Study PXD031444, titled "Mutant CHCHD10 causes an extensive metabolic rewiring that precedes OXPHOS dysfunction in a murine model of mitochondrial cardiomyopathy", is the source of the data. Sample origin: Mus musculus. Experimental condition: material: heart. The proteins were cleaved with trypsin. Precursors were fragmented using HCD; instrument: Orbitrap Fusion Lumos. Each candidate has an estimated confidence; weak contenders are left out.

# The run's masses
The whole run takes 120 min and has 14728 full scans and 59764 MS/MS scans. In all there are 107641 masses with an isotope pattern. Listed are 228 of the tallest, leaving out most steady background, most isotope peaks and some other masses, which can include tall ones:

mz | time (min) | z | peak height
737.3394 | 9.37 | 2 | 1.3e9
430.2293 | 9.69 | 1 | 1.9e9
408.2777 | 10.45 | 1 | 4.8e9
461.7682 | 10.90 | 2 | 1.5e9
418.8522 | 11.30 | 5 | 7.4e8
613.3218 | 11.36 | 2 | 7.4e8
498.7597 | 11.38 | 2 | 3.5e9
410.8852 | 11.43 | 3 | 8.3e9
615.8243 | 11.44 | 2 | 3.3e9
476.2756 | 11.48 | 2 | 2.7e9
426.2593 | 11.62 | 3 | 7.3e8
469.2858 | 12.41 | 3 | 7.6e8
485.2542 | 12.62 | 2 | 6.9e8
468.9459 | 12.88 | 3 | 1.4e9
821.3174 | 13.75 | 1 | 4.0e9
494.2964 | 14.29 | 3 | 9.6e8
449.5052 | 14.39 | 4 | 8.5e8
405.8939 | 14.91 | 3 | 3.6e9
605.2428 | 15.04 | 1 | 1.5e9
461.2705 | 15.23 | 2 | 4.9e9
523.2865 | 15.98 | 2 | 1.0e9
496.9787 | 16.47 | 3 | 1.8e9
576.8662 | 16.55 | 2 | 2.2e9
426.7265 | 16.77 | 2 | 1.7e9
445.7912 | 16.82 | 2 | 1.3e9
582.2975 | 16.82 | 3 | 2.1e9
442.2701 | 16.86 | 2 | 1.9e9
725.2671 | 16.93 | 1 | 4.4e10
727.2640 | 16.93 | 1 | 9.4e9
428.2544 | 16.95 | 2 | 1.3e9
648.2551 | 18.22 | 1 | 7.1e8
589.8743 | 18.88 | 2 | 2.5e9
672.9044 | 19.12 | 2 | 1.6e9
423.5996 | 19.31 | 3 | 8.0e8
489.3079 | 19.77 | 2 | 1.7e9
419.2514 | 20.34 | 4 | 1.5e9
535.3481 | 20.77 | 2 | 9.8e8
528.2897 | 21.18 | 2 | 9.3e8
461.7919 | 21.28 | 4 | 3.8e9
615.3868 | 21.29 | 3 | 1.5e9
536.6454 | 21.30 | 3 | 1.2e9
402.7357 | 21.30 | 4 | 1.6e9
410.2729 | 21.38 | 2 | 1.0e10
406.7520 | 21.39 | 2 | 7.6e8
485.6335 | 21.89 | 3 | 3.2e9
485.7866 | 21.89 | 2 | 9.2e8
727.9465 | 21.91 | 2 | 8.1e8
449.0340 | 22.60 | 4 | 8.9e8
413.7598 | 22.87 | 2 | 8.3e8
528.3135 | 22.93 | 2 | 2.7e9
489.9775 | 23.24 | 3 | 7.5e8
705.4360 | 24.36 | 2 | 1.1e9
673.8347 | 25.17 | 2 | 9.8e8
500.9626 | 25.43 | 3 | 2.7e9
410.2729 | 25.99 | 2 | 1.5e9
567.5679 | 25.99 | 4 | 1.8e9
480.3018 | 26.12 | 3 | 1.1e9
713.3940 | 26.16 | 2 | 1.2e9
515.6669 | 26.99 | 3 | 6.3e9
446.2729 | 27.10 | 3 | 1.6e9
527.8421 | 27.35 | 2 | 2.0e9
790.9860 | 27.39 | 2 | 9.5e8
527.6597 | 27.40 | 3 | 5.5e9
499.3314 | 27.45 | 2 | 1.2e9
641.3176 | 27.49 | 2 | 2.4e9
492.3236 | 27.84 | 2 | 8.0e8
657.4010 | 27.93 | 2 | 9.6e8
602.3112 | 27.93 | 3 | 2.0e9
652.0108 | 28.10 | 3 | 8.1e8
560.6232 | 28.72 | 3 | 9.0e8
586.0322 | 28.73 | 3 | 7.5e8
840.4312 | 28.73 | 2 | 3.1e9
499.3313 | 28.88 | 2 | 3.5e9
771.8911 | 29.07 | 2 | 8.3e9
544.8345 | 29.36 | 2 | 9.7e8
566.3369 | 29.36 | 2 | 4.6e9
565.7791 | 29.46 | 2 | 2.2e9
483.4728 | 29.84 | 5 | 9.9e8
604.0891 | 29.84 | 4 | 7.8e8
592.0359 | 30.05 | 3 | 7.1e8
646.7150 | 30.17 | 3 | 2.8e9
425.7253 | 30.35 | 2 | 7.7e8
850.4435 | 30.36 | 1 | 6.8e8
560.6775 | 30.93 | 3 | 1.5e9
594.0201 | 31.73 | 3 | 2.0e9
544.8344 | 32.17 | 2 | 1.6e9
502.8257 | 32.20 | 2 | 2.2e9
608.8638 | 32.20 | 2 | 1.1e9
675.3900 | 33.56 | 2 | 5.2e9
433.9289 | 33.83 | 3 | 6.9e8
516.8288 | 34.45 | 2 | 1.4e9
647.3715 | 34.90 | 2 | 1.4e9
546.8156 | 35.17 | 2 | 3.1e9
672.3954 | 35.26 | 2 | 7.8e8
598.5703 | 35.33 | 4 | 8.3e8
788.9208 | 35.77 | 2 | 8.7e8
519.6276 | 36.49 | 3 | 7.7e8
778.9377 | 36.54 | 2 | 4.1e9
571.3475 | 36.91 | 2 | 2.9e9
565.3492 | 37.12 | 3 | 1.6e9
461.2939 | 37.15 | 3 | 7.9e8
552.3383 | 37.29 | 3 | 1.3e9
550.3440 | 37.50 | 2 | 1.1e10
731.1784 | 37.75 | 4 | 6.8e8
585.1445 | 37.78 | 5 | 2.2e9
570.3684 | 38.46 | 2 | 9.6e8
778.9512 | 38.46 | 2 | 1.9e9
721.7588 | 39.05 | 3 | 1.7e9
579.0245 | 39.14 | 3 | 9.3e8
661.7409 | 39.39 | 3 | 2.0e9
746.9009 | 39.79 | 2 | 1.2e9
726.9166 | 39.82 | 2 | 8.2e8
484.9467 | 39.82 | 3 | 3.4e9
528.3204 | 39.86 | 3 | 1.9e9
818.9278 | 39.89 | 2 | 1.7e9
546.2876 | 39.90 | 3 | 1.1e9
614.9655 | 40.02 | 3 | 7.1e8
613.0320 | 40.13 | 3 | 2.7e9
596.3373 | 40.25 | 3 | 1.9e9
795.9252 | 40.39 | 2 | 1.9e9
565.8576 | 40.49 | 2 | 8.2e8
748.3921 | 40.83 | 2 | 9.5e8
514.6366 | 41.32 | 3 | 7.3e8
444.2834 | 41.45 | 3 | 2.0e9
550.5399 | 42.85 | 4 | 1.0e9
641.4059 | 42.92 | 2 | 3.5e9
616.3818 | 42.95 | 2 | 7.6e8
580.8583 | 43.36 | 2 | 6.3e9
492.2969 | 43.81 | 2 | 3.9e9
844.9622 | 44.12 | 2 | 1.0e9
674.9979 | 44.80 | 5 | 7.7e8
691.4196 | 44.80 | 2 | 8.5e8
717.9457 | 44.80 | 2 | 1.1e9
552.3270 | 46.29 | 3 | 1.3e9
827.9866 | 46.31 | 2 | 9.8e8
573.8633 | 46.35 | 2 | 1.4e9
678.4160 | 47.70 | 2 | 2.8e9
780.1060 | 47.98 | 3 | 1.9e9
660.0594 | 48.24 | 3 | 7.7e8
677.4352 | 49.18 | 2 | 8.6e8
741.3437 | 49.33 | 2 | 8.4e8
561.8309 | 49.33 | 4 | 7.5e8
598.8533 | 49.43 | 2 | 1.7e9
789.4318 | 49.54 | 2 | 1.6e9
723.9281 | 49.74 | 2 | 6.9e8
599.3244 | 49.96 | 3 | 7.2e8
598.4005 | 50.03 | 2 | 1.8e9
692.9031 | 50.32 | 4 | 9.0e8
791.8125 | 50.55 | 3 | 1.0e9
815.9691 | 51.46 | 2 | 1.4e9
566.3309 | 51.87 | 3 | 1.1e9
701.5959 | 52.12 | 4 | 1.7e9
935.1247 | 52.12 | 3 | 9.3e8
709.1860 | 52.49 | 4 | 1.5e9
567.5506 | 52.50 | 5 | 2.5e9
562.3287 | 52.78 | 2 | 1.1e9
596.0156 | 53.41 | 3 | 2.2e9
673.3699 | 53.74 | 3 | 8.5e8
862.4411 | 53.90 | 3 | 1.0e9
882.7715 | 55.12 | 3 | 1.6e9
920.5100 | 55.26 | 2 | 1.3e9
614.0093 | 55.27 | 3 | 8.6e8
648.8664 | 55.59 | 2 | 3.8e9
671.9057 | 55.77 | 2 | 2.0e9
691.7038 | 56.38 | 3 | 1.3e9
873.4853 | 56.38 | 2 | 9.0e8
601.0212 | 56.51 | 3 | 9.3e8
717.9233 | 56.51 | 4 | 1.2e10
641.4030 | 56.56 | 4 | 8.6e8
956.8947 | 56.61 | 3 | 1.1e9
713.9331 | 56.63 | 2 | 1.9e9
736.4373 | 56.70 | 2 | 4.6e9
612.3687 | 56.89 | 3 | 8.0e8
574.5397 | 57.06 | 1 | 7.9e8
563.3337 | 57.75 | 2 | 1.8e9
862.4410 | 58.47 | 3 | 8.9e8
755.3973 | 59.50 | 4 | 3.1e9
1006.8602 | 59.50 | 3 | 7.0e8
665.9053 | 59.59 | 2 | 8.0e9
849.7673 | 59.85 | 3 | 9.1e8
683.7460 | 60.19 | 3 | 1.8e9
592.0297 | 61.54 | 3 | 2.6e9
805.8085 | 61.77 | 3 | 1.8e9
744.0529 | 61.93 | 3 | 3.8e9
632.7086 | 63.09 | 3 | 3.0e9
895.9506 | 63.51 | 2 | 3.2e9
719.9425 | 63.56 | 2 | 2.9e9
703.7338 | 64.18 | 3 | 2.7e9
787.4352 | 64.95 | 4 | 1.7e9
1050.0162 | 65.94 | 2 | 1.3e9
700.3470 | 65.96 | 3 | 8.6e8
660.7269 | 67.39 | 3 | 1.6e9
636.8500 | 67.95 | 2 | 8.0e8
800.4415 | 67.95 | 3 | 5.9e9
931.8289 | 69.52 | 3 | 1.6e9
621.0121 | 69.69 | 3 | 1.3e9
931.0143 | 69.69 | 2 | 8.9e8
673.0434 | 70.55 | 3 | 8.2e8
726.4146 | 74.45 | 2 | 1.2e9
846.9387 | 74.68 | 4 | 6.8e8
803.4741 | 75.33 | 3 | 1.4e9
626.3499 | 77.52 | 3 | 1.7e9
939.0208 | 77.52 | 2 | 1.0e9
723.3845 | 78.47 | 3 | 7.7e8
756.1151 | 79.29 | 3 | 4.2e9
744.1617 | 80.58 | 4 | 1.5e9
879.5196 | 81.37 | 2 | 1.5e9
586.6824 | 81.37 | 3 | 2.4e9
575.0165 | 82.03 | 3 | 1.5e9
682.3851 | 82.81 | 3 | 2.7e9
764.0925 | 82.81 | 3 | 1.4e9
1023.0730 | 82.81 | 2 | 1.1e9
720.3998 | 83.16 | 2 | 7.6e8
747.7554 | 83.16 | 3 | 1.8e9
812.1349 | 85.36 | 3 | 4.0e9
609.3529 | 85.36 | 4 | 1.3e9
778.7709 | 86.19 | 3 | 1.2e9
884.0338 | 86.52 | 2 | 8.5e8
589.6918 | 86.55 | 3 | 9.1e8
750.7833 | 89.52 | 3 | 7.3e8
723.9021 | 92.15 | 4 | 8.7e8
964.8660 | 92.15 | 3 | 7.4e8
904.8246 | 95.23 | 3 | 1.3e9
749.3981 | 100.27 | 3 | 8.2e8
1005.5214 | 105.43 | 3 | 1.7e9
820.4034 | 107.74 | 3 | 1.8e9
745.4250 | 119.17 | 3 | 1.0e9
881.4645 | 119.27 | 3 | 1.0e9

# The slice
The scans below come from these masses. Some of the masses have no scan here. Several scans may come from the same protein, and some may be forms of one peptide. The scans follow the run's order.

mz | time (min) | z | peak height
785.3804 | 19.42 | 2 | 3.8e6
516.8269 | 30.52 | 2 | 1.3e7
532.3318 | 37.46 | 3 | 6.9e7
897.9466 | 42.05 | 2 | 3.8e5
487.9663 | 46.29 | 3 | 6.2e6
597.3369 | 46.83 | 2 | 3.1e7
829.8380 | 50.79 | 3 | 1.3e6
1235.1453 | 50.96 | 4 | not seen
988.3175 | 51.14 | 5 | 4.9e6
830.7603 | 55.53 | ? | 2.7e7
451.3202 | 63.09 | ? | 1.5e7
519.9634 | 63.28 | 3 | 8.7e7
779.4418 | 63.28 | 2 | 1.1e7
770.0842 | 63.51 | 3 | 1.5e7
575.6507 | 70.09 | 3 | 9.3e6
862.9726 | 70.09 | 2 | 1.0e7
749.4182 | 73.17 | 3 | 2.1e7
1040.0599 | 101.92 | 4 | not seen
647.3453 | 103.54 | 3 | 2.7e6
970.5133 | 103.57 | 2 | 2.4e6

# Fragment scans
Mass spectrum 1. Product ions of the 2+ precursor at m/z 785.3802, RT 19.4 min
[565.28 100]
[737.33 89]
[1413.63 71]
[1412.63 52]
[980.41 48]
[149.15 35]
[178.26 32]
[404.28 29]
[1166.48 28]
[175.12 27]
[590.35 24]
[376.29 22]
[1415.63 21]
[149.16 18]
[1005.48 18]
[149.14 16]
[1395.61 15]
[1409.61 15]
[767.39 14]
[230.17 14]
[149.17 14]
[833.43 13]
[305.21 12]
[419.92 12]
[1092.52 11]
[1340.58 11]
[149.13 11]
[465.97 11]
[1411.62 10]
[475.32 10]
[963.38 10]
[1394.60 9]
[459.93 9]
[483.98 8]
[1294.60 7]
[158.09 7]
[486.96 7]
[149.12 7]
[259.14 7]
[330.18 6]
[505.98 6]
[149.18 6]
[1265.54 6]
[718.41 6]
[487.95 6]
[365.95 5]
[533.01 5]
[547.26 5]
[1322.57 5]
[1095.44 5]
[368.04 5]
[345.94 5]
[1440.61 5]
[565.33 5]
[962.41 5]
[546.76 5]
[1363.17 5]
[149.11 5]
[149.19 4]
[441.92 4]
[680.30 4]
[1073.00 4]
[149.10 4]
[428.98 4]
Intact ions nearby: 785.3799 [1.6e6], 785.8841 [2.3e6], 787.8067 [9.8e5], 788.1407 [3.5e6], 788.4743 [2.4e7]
Assigned peaks:
- y1 +R, 175.12
- y5, 565.28
- y6 +D, 680.30
- y7 +G, 737.33
- y9 +QD, 980.41
- y10 +D, 1095.44
- y11 +A, 1166.48
- b1 +[+304.2071]-V, 404.28
- b2 +A, 475.32
- b3 +D, 590.35
- b4 +Q, 718.41
- b5 +D, 833.43
- b7 +GD, 1005.48
- b8 +S, 1092.52
- b10 +MA, 1294.60
- y1-NH3, 158.09
- y2-NH3, 259.14
- y3-NH3, 330.18
- y5-H2O, 547.26
- y9-H2O, 962.41
- y9-NH3, 963.38
- a1, 376.29
- whole tag, 305.21
Best candidate: [+304.2071]-VADQDGDSMATR
ID confidence: 99%
From: Reticulocalbin-3 (Rcn3, Q8BH97)

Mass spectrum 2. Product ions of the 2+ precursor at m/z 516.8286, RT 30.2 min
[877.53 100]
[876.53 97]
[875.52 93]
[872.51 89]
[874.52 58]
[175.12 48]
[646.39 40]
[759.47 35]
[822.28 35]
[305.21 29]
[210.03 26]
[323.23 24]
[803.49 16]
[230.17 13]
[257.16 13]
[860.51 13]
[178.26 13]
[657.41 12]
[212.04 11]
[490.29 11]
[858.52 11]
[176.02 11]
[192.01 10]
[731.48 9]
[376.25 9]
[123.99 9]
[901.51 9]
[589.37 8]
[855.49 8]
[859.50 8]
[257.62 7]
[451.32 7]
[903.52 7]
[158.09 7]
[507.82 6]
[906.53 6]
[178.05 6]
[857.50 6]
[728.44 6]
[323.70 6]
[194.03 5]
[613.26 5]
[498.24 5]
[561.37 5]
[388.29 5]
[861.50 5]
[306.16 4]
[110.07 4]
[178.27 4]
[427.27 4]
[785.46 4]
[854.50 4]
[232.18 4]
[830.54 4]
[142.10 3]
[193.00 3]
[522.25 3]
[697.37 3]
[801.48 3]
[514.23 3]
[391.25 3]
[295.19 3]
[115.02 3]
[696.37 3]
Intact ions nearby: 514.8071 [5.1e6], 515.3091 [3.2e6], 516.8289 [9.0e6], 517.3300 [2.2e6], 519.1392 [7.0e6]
Assigned peaks:
- y1 +R, 175.12
- y7, 657.41
- b1 +[+304.2071]-A, 376.25
- b3 +GG, 490.29
- b4 +V, 589.37
- b5 +G, 646.39
- b6 +L, 759.47
- y1-NH3, 158.09
- y2-NH3, 257.16
- y4-NH3, 427.27
- a4, 561.37
- a6, 731.48
- parent-H2O^2, 507.82
- whole tag, 305.21
Best candidate: [+304.2071]-AGGVGLVR
ID confidence: 99%
From: UPF0598 protein C8orf82 homolog (Q8VE95)

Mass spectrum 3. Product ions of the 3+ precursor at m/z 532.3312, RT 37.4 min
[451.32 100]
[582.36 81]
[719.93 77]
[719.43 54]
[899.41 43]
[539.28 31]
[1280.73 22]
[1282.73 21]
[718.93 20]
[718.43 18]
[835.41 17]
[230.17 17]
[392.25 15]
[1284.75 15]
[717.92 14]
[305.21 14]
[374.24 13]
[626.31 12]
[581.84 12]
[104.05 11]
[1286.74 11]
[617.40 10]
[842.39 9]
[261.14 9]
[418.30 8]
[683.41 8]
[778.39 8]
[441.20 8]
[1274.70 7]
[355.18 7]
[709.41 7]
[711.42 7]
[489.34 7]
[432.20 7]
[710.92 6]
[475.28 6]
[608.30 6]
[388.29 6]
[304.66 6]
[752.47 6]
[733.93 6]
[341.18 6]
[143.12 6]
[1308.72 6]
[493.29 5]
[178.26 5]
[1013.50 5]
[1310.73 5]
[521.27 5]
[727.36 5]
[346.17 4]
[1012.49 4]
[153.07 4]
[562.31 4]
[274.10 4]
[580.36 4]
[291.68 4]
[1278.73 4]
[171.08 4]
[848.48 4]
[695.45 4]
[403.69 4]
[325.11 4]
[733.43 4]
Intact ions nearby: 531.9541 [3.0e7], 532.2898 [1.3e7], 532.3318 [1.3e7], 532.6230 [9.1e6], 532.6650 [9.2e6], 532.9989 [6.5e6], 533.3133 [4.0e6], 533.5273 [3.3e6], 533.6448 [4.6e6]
Assigned peaks:
- y1 +K[+304.2071], 451.32
- y2 +E, 580.36
- y3 +E, 709.41
- b1 +[+304.2071]-L, 418.30
- b2 +A, 489.34
- b3 +Q, 617.40
- y4-NH3, 848.48
- whole tag, 305.21
Best candidate: [+304.2071]-LAQIREEK[+304.2071]
ID confidence: 98%
From: Cytoplasmic dynein 1 intermediate chain 2 (Dync1i2, O88487) (or a close relative)
Likely co-fragmented peptide: [+304.2071]-SM[+15.9949]STDGLMK[+304.2071]/3 at m/z 531.95, with b2 539.28, y2 582.36, b3 626.31, y3 695.45, b4 727.36, y4 752.47, b5 842.39, b6 899.41, b7 1012.49

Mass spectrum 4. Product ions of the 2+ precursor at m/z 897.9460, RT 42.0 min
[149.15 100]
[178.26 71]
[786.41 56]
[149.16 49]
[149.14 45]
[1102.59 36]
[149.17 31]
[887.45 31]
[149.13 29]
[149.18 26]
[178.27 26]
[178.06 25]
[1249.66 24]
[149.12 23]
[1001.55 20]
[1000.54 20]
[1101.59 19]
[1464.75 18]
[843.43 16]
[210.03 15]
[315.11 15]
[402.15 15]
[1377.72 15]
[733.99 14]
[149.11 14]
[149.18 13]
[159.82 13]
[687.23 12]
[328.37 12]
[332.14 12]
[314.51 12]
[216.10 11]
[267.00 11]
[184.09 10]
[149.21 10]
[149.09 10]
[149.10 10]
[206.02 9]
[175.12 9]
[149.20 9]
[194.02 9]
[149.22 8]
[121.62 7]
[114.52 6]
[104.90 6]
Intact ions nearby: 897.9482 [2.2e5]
Assigned peaks: no ion series assigned
Best candidate: no reliable match

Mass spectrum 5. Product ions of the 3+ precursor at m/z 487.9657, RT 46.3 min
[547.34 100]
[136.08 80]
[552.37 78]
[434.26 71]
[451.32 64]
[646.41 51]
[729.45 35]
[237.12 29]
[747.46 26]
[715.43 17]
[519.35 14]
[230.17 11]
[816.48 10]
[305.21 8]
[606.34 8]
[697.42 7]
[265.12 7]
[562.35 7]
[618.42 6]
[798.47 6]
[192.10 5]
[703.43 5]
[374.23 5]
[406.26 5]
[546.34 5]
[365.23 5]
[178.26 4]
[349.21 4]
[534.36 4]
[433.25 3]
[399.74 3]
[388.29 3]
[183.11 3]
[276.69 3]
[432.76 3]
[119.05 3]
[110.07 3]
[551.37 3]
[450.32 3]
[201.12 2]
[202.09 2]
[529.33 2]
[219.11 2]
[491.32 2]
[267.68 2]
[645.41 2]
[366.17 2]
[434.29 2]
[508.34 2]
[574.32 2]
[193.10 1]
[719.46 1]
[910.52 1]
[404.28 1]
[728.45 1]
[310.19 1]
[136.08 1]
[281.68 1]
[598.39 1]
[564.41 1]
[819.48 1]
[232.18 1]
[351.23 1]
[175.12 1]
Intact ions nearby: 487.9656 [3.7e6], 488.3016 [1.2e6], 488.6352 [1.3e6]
Assigned peaks:
- y1 +K[+304.2071], 451.32
- y2 +T, 552.37
- y2^2, 276.69
- y3 +Y, 715.43
- y4 +T, 816.48
- b1 +[+304.2071]-E, 434.26
- b2 +I, 547.34
- b3 +V, 646.41
- b4 +T, 747.46
- b5 +Y, 910.52
- y2-H2O, 534.36
- y2-H2O^2, 267.68
- y3-H2O, 697.42
- y3-H2O^2, 349.21
- y4-H2O, 798.47
- y4-H2O^2, 399.74
- b2-H2O, 529.33
- b4-H2O, 729.45
- a1, 406.26
- a2, 519.35
- a3, 618.42
- a4, 719.46
- internal VT-H2O, 183.11
- internal VT, 201.12
- internal TY-CO, 237.12
- internal TY, 265.12
- internal TYT, 366.17
- Y immonium, 136.08
- whole tag, 305.21
Best candidate: [+304.2071]-EIVTYTK[+304.2071]
ID confidence: 99%
From: Cytoplasmic dynein 1 intermediate chain 2 (Dync1i2, O88487)

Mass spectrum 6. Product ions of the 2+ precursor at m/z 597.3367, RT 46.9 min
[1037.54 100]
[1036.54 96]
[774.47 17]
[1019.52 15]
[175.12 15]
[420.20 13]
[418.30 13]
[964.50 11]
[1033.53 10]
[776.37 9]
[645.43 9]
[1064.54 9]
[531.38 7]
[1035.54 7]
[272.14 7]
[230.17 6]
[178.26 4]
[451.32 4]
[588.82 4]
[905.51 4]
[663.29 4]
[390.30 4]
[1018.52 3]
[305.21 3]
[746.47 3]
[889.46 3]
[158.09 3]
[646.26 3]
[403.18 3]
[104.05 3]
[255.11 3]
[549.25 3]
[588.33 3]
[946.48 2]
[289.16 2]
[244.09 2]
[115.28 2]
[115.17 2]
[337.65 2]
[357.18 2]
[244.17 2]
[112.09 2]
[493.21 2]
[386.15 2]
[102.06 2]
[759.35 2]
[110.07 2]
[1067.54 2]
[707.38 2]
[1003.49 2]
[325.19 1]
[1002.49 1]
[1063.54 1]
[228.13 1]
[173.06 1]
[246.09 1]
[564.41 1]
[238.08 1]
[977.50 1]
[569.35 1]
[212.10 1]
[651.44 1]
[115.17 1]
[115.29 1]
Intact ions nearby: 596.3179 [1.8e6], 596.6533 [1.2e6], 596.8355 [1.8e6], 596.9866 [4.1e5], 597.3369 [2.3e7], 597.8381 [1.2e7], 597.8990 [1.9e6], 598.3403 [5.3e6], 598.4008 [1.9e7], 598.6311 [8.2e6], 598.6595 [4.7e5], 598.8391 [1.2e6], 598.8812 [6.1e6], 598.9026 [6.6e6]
Assigned peaks:
- y1 +R, 175.12
- y2 +N, 289.16
- y3 +M, 420.20
- y4 +E, 549.25
- y5 +N, 663.29
- y6 +L, 776.37
- b1 +[+304.2071]-L, 418.30
- b2 +L, 531.38
- b3 +N, 645.43
- b4 +E, 774.47
- b5 +M, 905.51
- y1-NH3, 158.09
- y2-NH3, 272.14
- y3-NH3, 403.18
- y5-NH3, 646.26
- y6-NH3, 759.35
- a1, 390.30
- a4, 746.47
- parent-H2O^2, 588.33
- parent-NH3^2, 588.82
- internal LNE, 357.18
- E immonium, 102.06
- M immonium, 104.05
- R-NH3 immonium, 112.09
- whole tag, 305.21
Best candidate: [+304.2071]-LLNEMNR
ID confidence: 99%
From: Dipeptidase 1 (Dpep1, P31428)

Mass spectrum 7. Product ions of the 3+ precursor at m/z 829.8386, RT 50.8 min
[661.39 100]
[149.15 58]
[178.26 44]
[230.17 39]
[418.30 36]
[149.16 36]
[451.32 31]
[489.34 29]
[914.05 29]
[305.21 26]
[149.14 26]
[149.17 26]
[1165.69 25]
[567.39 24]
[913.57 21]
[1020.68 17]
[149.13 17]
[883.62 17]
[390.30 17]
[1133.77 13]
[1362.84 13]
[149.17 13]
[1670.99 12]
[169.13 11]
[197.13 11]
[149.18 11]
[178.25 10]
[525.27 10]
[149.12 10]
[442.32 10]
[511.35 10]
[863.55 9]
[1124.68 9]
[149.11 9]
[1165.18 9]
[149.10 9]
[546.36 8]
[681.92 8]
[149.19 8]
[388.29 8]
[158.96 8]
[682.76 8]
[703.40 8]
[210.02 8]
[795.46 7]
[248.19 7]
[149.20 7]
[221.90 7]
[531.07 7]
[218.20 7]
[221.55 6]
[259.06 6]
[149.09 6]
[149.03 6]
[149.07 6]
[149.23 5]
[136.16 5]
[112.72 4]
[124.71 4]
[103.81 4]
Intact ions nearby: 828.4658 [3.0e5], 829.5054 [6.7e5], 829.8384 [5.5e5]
Assigned peaks: no ion series assigned
Best candidate: no peptide assigned
Seems to contain ions of: [+304.2071]-LAGDPAPVVNDIHK[+304.2071]K[+304.2071]/3 at m/z 829.51, with y1 451.32, b2 489.34, b3 546.36, b4 661.39, y2 883.62, y3 1020.68, y4 1133.77, y6 1362.84

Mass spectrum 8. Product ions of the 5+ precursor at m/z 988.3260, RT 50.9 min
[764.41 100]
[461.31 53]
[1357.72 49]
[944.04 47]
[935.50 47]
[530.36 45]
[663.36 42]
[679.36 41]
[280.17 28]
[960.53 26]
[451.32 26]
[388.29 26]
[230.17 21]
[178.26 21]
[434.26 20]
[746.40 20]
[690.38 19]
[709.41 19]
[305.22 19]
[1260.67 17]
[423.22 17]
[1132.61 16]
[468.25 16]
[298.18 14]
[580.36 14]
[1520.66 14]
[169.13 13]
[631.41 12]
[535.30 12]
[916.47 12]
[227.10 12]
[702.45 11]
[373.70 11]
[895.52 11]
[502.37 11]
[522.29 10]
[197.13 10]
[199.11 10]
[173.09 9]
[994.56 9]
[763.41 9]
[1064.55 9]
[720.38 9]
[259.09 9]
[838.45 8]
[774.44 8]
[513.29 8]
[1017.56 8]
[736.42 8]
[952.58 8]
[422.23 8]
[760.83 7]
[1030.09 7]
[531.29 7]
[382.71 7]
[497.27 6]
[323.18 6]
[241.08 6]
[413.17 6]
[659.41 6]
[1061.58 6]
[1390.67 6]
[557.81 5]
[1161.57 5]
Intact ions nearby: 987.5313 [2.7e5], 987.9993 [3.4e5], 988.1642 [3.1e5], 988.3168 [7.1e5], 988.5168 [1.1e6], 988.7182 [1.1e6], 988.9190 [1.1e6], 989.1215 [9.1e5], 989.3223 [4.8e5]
Assigned peaks:
- y1 +K[+304.2071], 451.32
- y2 +E, 580.36
- y3 +E, 709.41
- y4 +E, 838.45
- y5 +P, 935.50
- y5^2, 468.25
- y6 +E, 1064.55
- y9^2 +PPV, 679.36
- y11^2 +PK[+304.2071], 944.04
- y12^2 +T, 994.56
- y13^2 +A, 1030.09
- b1 +[+304.2071]-E, 434.26
- b2 +T, 535.30
- b3 +Q, 663.36
- b4 +T, 764.41
- b6 +PV, 960.53
- b7 +T, 1061.58
- b8 +A, 1132.61
- b9 +Q, 1260.67
- b10 +P, 1357.72
- b11^2 +K[+304.2071], 895.52
- b13^2 +ED, 1017.56
- b19^2, 1390.67
- b4-H2O, 746.40
- a4, 736.42
- internal PV-CO, 169.13
- internal TA, 173.09
- internal PV, 197.13
- internal TP, 199.11
- internal EP, 227.10
- internal EE-H2O, 241.08
- internal EE, 259.09
- internal TPV-H2O, 280.17
- internal TPV, 298.18
- internal PPVE, 423.22
- internal PVTAQ, 497.27
- internal PK[+304.2071]-CO, 502.37
- internal PK[+304.2071], 530.36
- internal TPK[+304.2071], 631.41
- internal PK[+304.2071]E, 659.41
- internal ATPK[+304.2071], 702.45
- internal PK[+304.2071]ED, 774.44
- internal PK[+304.2071]PPVE, 952.58
- whole tag, 305.22
Best candidate: [+304.2071]-ETQTPVTAQPK[+304.2071]EDEEEEDDVATPK[+304.2071]PPVEPEEEK[+304.2071]
ID confidence: 90%
From: Cytoplasmic dynein 1 intermediate chain 2 (Dync1i2, O88487)

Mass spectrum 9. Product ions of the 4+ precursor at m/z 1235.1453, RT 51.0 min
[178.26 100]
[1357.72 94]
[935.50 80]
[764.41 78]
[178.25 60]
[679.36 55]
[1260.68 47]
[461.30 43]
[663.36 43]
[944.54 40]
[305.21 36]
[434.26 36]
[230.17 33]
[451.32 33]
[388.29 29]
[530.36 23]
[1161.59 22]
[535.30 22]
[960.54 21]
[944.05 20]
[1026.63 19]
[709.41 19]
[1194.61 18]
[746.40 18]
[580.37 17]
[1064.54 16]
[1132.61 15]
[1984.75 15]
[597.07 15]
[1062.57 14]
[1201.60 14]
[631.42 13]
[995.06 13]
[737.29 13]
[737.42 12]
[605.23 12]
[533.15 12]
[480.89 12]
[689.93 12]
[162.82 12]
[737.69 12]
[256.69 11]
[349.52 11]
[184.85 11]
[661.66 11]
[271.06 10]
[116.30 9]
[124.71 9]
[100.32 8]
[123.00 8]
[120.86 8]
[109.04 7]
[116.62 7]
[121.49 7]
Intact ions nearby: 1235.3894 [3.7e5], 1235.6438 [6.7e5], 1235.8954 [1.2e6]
The same neutral mass as scan 8, at another charge and at about the same time. Shared peaks include that scan's b10, y1, y2, y3, y5, y6, y9^2 and y11^2.
Assigned peaks:
- y1 +K[+304.2071], 451.32
- y2 +E, 580.37
- y3 +E, 709.41
- y5 +PE, 935.50
- y6 +E, 1064.54
- y9^2 +PPV, 679.36
- y11^2 +PK[+304.2071], 944.05
- b1 +[+304.2071]-E, 434.26
- b2 +T, 535.30
- b3 +Q, 663.36
- b4 +T, 764.41
- b6 +PV, 960.54
- b8 +TA, 1132.61
- b9 +Q, 1260.68
- b10 +P, 1357.72
- b4-H2O, 746.40
- internal PK[+304.2071], 530.36
- whole tag, 305.21
- y11^2 13C, 944.54
Best candidate: [+304.2071]-ETQTPVTAQPK[+304.2071]EDEEEEDDVATPK[+304.2071]PPVEPEEEK[+304.2071]
ID confidence: 90%
From: Cytoplasmic dynein 1 intermediate chain 2 (Dync1i2, O88487)

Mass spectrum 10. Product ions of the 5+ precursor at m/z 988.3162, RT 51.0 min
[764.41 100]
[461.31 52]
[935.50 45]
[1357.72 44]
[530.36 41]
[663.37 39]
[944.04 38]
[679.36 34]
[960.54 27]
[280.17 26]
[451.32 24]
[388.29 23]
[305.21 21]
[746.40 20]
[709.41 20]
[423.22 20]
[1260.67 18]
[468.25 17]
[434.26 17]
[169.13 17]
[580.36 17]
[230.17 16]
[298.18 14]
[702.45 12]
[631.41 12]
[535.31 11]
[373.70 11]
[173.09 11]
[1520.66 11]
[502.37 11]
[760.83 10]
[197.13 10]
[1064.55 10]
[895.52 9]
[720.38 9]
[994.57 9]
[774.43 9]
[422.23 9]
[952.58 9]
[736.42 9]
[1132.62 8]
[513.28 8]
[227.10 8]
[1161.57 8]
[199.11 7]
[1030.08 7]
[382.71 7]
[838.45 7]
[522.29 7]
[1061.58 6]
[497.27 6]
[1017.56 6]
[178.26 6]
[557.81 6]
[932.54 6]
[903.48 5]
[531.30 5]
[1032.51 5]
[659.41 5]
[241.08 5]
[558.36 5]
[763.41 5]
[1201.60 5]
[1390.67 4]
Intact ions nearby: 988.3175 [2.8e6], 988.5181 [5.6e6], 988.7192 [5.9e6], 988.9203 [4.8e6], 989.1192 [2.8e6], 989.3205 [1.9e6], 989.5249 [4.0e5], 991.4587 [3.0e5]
Same neutral mass as scan 9, in a different charge state and at about the same time. The peaks in common include scan 9's b10, y1, y2, y3, y5, y6, y9^2 and y11^2.
Assigned peaks:
- y1 +K[+304.2071], 451.32
- y2 +E, 580.36
- y3 +E, 709.41
- y4 +E, 838.45
- y5 +P, 935.50
- y5^2, 468.25
- y6 +E, 1064.55
- y9^2 +PPV, 679.36
- y11^2 +PK[+304.2071], 944.04
- y12^2 +T, 994.57
- y13^2 +A, 1030.08
- b1 +[+304.2071]-E, 434.26
- b2 +T, 535.31
- b3 +Q, 663.37
- b4 +T, 764.41
- b6 +PV, 960.54
- b7 +T, 1061.58
- b8 +A, 1132.62
- b9 +Q, 1260.67
- b10 +P, 1357.72
- b11^2 +K[+304.2071], 895.52
- b13^2 +ED, 1017.56
- b19^2, 1390.67
- b4-H2O, 746.40
- a4, 736.42
- a6, 932.54
- internal PV-CO, 169.13
- internal TA, 173.09
- internal PV, 197.13
- internal TP, 199.11
- internal EP, 227.10
- internal TPV-H2O, 280.17
- internal TPV, 298.18
- internal PPVE, 423.22
- internal PVTAQ, 497.27
- internal PK[+304.2071]-CO, 502.37
- internal PK[+304.2071], 530.36
- internal TPK[+304.2071], 631.41
- internal PK[+304.2071]E, 659.41
- internal ATPK[+304.2071], 702.45
- internal PK[+304.2071]ED, 774.43
- internal PK[+304.2071]EDE, 903.48
- internal PK[+304.2071]PPVE, 952.58
- internal PK[+304.2071]EDEE, 1032.51
- whole tag, 305.21
Best candidate: [+304.2071]-ETQTPVTAQPK[+304.2071]EDEEEEDDVATPK[+304.2071]PPVEPEEEK[+304.2071]
ID confidence: 99%
From: Cytoplasmic dynein 1 intermediate chain 2 (Dync1i2, O88487)

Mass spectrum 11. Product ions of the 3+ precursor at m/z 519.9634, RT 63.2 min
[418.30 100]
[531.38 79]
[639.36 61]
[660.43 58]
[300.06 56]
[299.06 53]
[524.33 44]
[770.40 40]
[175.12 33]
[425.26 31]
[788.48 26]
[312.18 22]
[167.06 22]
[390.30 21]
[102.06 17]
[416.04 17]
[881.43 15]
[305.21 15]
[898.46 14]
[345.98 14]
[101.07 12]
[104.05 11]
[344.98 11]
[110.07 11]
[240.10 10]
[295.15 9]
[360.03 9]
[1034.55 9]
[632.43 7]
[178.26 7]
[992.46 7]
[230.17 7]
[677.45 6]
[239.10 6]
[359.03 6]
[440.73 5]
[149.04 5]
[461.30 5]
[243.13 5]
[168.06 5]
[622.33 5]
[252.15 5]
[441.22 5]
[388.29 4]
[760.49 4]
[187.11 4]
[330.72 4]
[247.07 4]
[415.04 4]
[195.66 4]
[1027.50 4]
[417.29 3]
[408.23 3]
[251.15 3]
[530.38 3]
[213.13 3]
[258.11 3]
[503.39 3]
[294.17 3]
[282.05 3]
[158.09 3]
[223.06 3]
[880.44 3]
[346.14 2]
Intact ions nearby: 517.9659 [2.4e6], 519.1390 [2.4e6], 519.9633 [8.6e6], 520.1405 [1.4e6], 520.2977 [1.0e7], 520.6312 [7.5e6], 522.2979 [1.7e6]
Assigned peaks:
- y1 +R, 175.12
- y2 +H, 312.18
- y3 +I, 425.26
- y3^2, 213.13
- y4 +V, 524.33
- y5 +D, 639.36
- y6 +M, 770.40
- y7 +Q, 898.46
- y8 +E, 1027.50
- b1 +[+304.2071]-I, 418.30
- b2 +L, 531.38
- b3 +E, 660.43
- b4 +Q, 788.48
- b6 +MD, 1034.55
- y1-NH3, 158.09
- y2-H2O, 294.17
- y2-NH3, 295.15
- y3-NH3, 408.23
- y5-NH3, 622.33
- y7-H2O, 880.44
- y7-NH3, 881.43
- y7-H2O^2, 440.73
- y7-NH3^2, 441.22
- a1, 390.30
- a2, 503.39
- a3, 632.43
- a4, 760.49
- internal EQ-H2O, 240.10
- internal LE, 243.13
- internal MD, 247.07
- internal IH, 251.15
- internal EQ, 258.11
- internal MDV, 346.14
- Q immonium, 101.07
- E immonium, 102.06
- M immonium, 104.05
- H immonium, 110.07
- whole tag, 305.21
Best candidate: [+304.2071]-ILEQMDVIHR
ID confidence: 99%
From: Dipeptidase 1 (Dpep1, P31428)

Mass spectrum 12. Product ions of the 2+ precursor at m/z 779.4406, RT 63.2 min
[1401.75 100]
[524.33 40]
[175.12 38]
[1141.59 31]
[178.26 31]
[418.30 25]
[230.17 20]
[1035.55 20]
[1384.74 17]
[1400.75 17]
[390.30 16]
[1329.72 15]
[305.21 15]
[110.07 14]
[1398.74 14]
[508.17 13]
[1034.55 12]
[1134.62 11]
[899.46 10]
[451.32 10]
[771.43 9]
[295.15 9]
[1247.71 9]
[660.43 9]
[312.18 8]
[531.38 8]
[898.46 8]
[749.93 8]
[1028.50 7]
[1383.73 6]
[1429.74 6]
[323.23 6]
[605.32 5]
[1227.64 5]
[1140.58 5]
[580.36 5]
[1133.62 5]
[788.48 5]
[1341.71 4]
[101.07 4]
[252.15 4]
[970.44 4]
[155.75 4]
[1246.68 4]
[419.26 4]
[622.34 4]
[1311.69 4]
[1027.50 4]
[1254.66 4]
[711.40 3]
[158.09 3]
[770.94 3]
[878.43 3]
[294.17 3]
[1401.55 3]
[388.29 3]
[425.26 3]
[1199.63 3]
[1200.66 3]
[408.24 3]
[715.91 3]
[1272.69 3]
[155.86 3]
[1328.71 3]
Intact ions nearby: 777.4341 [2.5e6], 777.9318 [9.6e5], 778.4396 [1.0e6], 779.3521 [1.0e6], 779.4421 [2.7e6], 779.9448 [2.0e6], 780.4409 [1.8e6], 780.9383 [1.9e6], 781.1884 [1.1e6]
Same neutral mass as scan 11, at another charge and at about the same time. Recurring here: scan 11's b4, b6, y1, y2, y3, y4, y7 and y8.
Assigned peaks:
- y1 +R, 175.12
- y2 +H, 312.18
- y3 +I, 425.26
- y4 +V, 524.33
- y7 +QMD, 898.46
- y8 +E, 1027.50
- y9 +L, 1140.58
- b1 +[+304.2071]-I, 418.30
- b2 +L, 531.38
- b3 +E, 660.43
- b4 +Q, 788.48
- b6 +MD, 1034.55
- b7 +V, 1133.62
- y1-NH3, 158.09
- y2-H2O, 294.17
- y2-NH3, 295.15
- y3-NH3, 408.24
- a1, 390.30
- Q immonium, 101.07
- H immonium, 110.07
- whole tag, 305.21
Best candidate: [+304.2071]-ILEQMDVIHR
ID confidence: 99%
From: Dipeptidase 1 (Dpep1, P31428)

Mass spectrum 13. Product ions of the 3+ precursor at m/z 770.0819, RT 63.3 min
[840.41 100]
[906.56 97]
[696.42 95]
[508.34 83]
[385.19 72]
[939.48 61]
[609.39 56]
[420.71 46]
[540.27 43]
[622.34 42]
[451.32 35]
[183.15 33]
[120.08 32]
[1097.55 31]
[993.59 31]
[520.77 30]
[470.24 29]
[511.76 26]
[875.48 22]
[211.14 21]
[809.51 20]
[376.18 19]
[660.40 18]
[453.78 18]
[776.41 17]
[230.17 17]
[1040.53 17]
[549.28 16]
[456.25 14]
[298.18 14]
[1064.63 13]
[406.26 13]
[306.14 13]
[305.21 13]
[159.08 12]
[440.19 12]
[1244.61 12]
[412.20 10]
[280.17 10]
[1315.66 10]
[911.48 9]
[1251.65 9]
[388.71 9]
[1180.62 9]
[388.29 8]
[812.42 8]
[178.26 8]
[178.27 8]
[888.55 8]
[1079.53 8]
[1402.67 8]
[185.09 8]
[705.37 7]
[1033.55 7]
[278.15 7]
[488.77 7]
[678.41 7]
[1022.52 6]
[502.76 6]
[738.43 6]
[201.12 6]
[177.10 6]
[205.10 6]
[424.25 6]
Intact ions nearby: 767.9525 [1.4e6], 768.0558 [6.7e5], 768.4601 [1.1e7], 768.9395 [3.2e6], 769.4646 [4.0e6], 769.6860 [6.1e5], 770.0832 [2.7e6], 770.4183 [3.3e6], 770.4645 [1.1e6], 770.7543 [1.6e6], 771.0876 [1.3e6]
Assigned peaks:
- y1 +K[+304.2071], 451.32
- y2 +G, 508.34
- y3 +T, 609.39
- y4 +S, 696.42
- y5 +L, 809.51
- y6 +P, 906.56
- y6^2, 453.78
- y7 +S, 993.59
- y8 +A, 1064.63
- b1 +[+304.2071]-T, 406.26
- b3 +TD, 622.34
- b5 +M[+15.9949]A, 840.41
- b6 +V, 939.48
- b7 +T, 1040.53
- b8 +G, 1097.55
- b9 +F, 1244.61
- b10 +A, 1315.66
- b11 +S, 1402.67
- y4-H2O, 678.41
- y6-H2O, 888.55
- b4-CH4SO, 705.37
- b5-CH4SO, 776.41
- b6-CH4SO, 875.48
- b7-H2O, 1022.52
- b8-CH4SO, 1033.55
- b8-H2O, 1079.53
- b9-CH4SO, 1180.62
- b10-CH4SO, 1251.65
- a5, 812.42
- a6, 911.48
- internal TG, 159.08
- internal GF-CO, 177.10
- internal PL-CO, 183.15
- internal SP, 185.09
- internal VT, 201.12
- internal GF, 205.10
- internal PL, 211.14
- internal SPL-H2O, 280.17
- internal SPL, 298.18
- internal TGF, 306.14
- internal PLSTG, 456.25
- F immonium, 120.08
- whole tag, 305.21
Best candidate: [+304.2071]-TTDM[+15.9949]AVTGFASPLSTGK[+304.2071]
ID confidence: 99%
From: Collagen alpha-1(XV) chain (Col15a1, O35206)

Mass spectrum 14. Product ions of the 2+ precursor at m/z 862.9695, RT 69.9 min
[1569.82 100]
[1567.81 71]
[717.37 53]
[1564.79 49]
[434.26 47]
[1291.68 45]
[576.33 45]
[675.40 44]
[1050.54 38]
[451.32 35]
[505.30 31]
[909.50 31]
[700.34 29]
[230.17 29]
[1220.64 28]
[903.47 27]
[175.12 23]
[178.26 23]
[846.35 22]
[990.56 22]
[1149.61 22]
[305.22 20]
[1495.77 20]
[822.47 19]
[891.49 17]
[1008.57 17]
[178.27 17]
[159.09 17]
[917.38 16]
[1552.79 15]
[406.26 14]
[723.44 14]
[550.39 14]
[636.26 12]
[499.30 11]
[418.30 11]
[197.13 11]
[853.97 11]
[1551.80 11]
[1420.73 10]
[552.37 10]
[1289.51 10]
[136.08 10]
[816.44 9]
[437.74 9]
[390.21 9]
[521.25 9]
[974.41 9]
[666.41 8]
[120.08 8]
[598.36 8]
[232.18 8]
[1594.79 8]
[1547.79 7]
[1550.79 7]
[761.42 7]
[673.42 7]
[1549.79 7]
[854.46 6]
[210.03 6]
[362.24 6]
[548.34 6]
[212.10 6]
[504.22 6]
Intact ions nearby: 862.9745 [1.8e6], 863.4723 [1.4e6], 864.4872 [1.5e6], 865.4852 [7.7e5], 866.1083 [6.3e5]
Assigned peaks:
- y1 +R, 175.12
- y3 +TN, 390.21
- y4 +M, 521.25
- y6 +PV, 717.37
- y7 +V, 816.44
- y8 +S, 903.47
- y9 +F, 1050.54
- y10 +V, 1149.61
- y11 +A, 1220.64
- y12 +A, 1291.68
- b1 +[+304.2071]-E, 434.26
- b2 +A, 505.30
- b3 +A, 576.33
- b4 +V, 675.40
- b5 +F, 822.47
- b6 +S, 909.50
- b7 +V, 1008.57
- y4-NH3, 504.22
- y6-NH3, 700.34
- b6-H2O, 891.49
- b7-H2O, 990.56
- a1, 406.26
- a3, 548.34
- parent-H2O^2, 853.97
- parent-NH3^2, 854.46
- internal VP, 197.13
- F immonium, 120.08
- whole tag, 305.22
Best candidate: [+304.2071]-EAAVFSVPVMTNR
ID confidence: 99%
From: Collagen alpha-1(XV) chain (Col15a1, O35206)

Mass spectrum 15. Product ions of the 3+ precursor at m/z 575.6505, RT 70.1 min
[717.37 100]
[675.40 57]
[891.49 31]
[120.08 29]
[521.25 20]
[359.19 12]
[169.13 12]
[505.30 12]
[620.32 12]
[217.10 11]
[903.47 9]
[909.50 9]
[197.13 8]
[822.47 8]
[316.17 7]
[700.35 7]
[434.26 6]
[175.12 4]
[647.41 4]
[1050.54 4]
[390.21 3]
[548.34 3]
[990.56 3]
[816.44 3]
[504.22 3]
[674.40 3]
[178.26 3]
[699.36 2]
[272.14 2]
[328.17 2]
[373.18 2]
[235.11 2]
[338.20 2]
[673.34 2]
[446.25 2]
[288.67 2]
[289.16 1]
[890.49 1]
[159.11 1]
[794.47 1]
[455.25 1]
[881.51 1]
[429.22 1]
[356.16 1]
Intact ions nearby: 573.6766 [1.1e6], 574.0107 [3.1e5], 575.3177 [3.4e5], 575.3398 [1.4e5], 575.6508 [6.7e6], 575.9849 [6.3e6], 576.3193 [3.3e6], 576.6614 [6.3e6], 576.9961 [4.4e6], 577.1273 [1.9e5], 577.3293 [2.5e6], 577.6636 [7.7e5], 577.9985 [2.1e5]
Same neutral mass as scan 14, in a different charge state and at about the same time. Recurring here: that scan's b6, y1, y3, y4, y6, y7, y8 and y9.
Assigned peaks:
- y1 +R, 175.12
- y2 +N, 289.16
- y3 +T, 390.21
- y4 +M, 521.25
- y5 +V, 620.32
- y6 +P, 717.37
- y6^2, 359.19
- y7 +V, 816.44
- y8 +S, 903.47
- y9 +F, 1050.54
- b1 +[+304.2071]-E, 434.26
- b2 +A, 505.30
- b4 +AV, 675.40
- b5 +F, 822.47
- b6 +S, 909.50
- y2-NH3, 272.14
- y3-NH3, 373.18
- y4-NH3, 504.22
- y6-H2O, 699.36
- y6-NH3, 700.35
- b6-H2O, 891.49
- b7-H2O, 990.56
- a3, 548.34
- a4, 647.41
- a5, 794.47
- a6, 881.51
- internal VP-CO, 169.13
- internal VP, 197.13
- internal FS-H2O, 217.10
- internal FS, 235.11
- internal PVM, 328.17
- internal PVMT, 429.22
- F immonium, 120.08
Best candidate: [+304.2071]-EAAVFSVPVMTNR
ID confidence: 99%
From: Collagen alpha-1(XV) chain (Col15a1, O35206)

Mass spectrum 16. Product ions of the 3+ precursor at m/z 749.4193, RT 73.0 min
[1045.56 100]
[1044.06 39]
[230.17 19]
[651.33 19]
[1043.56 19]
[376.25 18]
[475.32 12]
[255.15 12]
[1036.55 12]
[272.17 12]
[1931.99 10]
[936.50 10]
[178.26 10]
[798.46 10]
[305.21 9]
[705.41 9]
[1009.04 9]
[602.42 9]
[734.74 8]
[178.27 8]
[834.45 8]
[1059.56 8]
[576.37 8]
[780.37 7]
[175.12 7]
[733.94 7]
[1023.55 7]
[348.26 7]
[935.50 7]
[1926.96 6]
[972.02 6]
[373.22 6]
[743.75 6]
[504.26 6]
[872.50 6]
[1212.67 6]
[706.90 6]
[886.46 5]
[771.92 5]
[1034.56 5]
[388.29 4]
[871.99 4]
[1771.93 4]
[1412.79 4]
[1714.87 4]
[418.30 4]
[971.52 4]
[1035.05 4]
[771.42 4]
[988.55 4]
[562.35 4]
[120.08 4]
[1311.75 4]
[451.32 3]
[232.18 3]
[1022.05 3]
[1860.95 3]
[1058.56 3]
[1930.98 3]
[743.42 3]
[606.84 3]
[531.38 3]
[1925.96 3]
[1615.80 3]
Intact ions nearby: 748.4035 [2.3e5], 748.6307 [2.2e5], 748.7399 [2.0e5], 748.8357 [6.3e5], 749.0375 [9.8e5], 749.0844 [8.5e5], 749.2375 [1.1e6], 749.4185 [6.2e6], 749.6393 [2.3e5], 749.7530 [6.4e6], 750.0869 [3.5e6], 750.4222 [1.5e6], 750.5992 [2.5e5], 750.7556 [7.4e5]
Assigned peaks:
- y1 +R, 175.12
- y2 +P, 272.17
- y3 +T, 373.22
- y4 +M, 504.26
- y5 +F, 651.33
- y6 +E, 780.37
- y7 +K[+304.2071], 1212.67
- y7^2, 606.84
- y8 +V, 1311.75
- y9 +T, 1412.79
- y9^2, 706.90
- y10^2 +E, 771.42
- y12 +TE, 1771.93
- y12^2, 886.46
- b1 +[+304.2071]-A, 376.25
- b2 +V, 475.32
- b3 +T, 576.37
- b4 +E, 705.41
- b5 +E, 834.45
- b6 +T, 935.50
- b7 +V, 1034.56
- b8^2 +K[+304.2071], 733.94
- b9^2 +E, 798.46
- b10^2 +F, 871.99
- y2-NH3, 255.15
- a1, 348.26
- parent-H2O^3, 743.42
- F immonium, 120.08
- whole tag, 305.21
- parent-H2O^3 13C, 743.75
- y10^2 13C, 771.92
- b10^2 13C, 872.50
Best candidate: [+304.2071]-AVTEETVK[+304.2071]EFMTPR
ID confidence: 99%
From: Tryptophan--tRNA ligase, cytoplasmic (Wars1, P32921)

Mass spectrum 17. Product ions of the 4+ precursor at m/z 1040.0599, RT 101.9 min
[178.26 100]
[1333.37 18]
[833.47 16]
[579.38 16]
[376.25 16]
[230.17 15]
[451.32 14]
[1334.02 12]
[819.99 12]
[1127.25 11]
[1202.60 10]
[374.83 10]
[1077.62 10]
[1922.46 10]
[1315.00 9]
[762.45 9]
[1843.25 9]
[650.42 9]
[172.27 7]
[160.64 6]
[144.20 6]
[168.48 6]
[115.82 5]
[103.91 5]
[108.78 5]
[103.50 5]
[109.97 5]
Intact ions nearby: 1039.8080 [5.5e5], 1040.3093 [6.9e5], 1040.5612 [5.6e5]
Assigned peaks:
- y1 +K[+304.2071], 451.32
- y3 +GA, 579.38
- y4 +A, 650.42
- y8, 1077.62
- y10^2 +K[+304.2071]E, 819.99
- b1 +[+304.2071]-A, 376.25
- b5, 833.47
Best candidate: [+304.2071]-ALSEQINIFFDYSGRDLEDK[+304.2071]EGEIQAGAK[+304.2071] selected as M+1
ID confidence: 85%
Not ruled out: [+304.2071]-ALSEQIN[+0.9840]IFFDYSGRDLEDK[+304.2071]EGEIQAGAK[+304.2071] - 5%
Either deamidation, or the instrument picked a heavier isotope.
From: Cytoplasmic dynein 1 intermediate chain 2 (Dync1i2, O88487)

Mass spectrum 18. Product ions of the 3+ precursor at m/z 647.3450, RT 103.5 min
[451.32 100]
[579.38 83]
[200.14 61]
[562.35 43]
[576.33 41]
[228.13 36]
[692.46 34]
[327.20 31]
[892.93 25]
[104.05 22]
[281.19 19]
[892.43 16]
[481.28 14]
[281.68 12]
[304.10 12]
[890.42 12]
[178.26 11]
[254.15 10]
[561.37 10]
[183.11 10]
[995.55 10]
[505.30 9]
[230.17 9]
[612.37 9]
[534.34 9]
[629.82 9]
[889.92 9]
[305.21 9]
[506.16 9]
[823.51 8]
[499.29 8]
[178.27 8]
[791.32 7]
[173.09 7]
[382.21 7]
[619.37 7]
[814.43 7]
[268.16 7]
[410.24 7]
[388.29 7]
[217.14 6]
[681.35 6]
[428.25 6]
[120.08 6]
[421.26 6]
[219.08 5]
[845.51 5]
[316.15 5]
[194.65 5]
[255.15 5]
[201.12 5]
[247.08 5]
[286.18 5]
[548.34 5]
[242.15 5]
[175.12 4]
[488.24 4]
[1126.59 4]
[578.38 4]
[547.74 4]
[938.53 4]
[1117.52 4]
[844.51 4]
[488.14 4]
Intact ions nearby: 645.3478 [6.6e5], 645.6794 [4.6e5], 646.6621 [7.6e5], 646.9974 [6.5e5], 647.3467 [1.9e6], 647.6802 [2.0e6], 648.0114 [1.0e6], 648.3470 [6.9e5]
Assigned peaks:
- y1 +K[+304.2071], 451.32
- y2 +Q, 579.38
- y3 +L, 692.46
- y4 +M, 823.51
- y5 +D, 938.53
- y6 +G, 995.55
- y7 +M, 1126.59
- b2 +NL, 228.13
- b3 +V, 327.20
- b4 +T, 428.25
- b5 +A, 499.29
- b6 +L, 612.37
- b8 +SD, 814.43
- b11 +MGD, 1117.52
- y2-H2O, 561.37
- y2-NH3, 562.35
- y2-NH3^2, 281.68
- b4-H2O, 410.24
- b5-H2O, 481.28
- a2, 200.14
- internal TA, 173.09
- internal VT-H2O, 183.11
- internal VT, 201.12
- internal DM-CO, 219.08
- internal LQ, 242.15
- internal DM, 247.08
- internal TAL-H2O, 268.16
- internal TAL, 286.18
- internal DMG, 304.10
- internal LSD, 316.15
- M immonium, 104.05
- whole tag, 305.21
Best candidate: NLVTALSDMGDMLQK[+304.2071]
ID confidence: 99%
From: Collagen alpha-1(XV) chain (Col15a1, O35206)

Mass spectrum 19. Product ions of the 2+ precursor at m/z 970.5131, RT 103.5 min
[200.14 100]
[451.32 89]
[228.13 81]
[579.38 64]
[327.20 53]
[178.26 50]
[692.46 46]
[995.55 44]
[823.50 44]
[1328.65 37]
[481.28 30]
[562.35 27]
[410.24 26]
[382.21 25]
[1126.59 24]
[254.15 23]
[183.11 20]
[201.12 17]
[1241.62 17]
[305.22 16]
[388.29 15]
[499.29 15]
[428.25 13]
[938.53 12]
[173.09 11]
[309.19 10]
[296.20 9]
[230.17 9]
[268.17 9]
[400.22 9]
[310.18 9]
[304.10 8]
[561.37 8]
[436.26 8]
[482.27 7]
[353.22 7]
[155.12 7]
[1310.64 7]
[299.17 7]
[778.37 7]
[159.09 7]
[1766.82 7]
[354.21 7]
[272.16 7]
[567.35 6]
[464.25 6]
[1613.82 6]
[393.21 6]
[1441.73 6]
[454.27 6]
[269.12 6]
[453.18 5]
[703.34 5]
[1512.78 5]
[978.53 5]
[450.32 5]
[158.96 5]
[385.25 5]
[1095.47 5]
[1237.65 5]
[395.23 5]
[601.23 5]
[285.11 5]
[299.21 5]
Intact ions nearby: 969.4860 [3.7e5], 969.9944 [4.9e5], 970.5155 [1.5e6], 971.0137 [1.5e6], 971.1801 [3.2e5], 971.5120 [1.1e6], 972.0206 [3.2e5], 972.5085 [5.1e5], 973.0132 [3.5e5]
Same neutral mass as scan 18, at another charge and at about the same time. The peaks in common include scan 18's b5, y1, y2, y3, y4, y5, y6 and y7.
Assigned peaks:
- y1 +K[+304.2071], 451.32
- y2 +Q, 579.38
- y3 +L, 692.46
- y4 +M, 823.50
- y5 +D, 938.53
- y6 +G, 995.55
- y7 +M, 1126.59
- y8 +D, 1241.62
- y9 +S, 1328.65
- y10 +L, 1441.73
- y11 +A, 1512.78
- y12 +T, 1613.82
- b2 +NL, 228.13
- b3 +V, 327.20
- b4 +T, 428.25
- b5 +A, 499.29
- y2-H2O, 561.37
- y2-NH3, 562.35
- y6-NH3, 978.53
- y9-H2O, 1310.64
- b3-H2O, 309.19
- b3-NH3, 310.18
- b4-H2O, 410.24
- b5-H2O, 481.28
- b5-NH3, 482.27
- a2, 200.14
- a3, 299.21
- internal TA, 173.09
- internal VT-H2O, 183.11
- internal VT, 201.12
- internal VTA-H2O, 254.15
- internal VTA, 272.16
- internal DMG, 304.10
- internal LVTA, 385.25
- whole tag, 305.22
Best candidate: NLVTALSDMGDMLQK[+304.2071]
ID confidence: 99%
From: Collagen alpha-1(XV) chain (Col15a1, O35206)

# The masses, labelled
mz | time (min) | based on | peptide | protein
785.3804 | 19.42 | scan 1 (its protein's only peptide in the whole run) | [+304.2071]-VADQDGDSMATR | Rcn3 (rests on one peptide)
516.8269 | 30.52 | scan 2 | [+304.2071]-AGGVGLVR | UPF0598 protein C8orf82 homolog (Q8VE95)
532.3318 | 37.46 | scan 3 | [+304.2071]-LAQIREEK[+304.2071] | Dync1i2 (or a close relative)
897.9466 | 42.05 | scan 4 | unknown | -
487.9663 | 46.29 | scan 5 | [+304.2071]-EIVTYTK[+304.2071] | Dync1i2
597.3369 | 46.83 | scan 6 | [+304.2071]-LLNEMNR | Dpep1
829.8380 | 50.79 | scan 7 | unknown | -
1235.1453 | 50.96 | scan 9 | [+304.2071]-ETQTPVTAQPK[+304.2071]EDEEEEDDVATPK[+304.2071]PPVEPEEEK[+304.2071] | Dync1i2
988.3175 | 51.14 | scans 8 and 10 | [+304.2071]-ETQTPVTAQPK[+304.2071]EDEEEEDDVATPK[+304.2071]PPVEPEEEK[+304.2071] | Dync1i2
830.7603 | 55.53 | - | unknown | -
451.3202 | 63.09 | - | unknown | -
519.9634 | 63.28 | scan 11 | [+304.2071]-ILEQMDVIHR | Dpep1
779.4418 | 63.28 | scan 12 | [+304.2071]-ILEQMDVIHR | Dpep1
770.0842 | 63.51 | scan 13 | [+304.2071]-TTDM[+15.9949]AVTGFASPLSTGK[+304.2071] | Col15a1
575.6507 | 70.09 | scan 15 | [+304.2071]-EAAVFSVPVMTNR | Col15a1
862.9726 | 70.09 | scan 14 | [+304.2071]-EAAVFSVPVMTNR | Col15a1
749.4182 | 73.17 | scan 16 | [+304.2071]-AVTEETVK[+304.2071]EFMTPR | Wars1
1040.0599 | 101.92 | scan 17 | [+304.2071]-ALSEQINIFFDYSGRDLEDK[+304.2071]EGEIQAGAK[+304.2071] selected as M+1 | Dync1i2
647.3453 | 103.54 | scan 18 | NLVTALSDMGDMLQK[+304.2071] | Col15a1
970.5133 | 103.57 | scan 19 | NLVTALSDMGDMLQK[+304.2071] | Col15a1

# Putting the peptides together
- Scans 3, 5, 8, 9, 10 and 17: 4 peptides of Cytoplasmic dynein 1 intermediate chain 2 (Dync1i2, O88487). These scans cover residues 18-25, 126-165 and 210-238 of its 612 residues. 1 of the peptides could also come from a close relative.
- Scans 6, 11 and 12: 2 peptides of Dipeptidase 1 (Dpep1, P31428). These scans cover residues 98-107 and 199-205 of its 410 residues.
- Scans 13, 14, 15, 18 and 19: 3 peptides of Collagen alpha-1(XV) chain (Col15a1, O35206). These scans cover residues 148-160, 1112-1126 and 1323-1339 of its 1367 residues.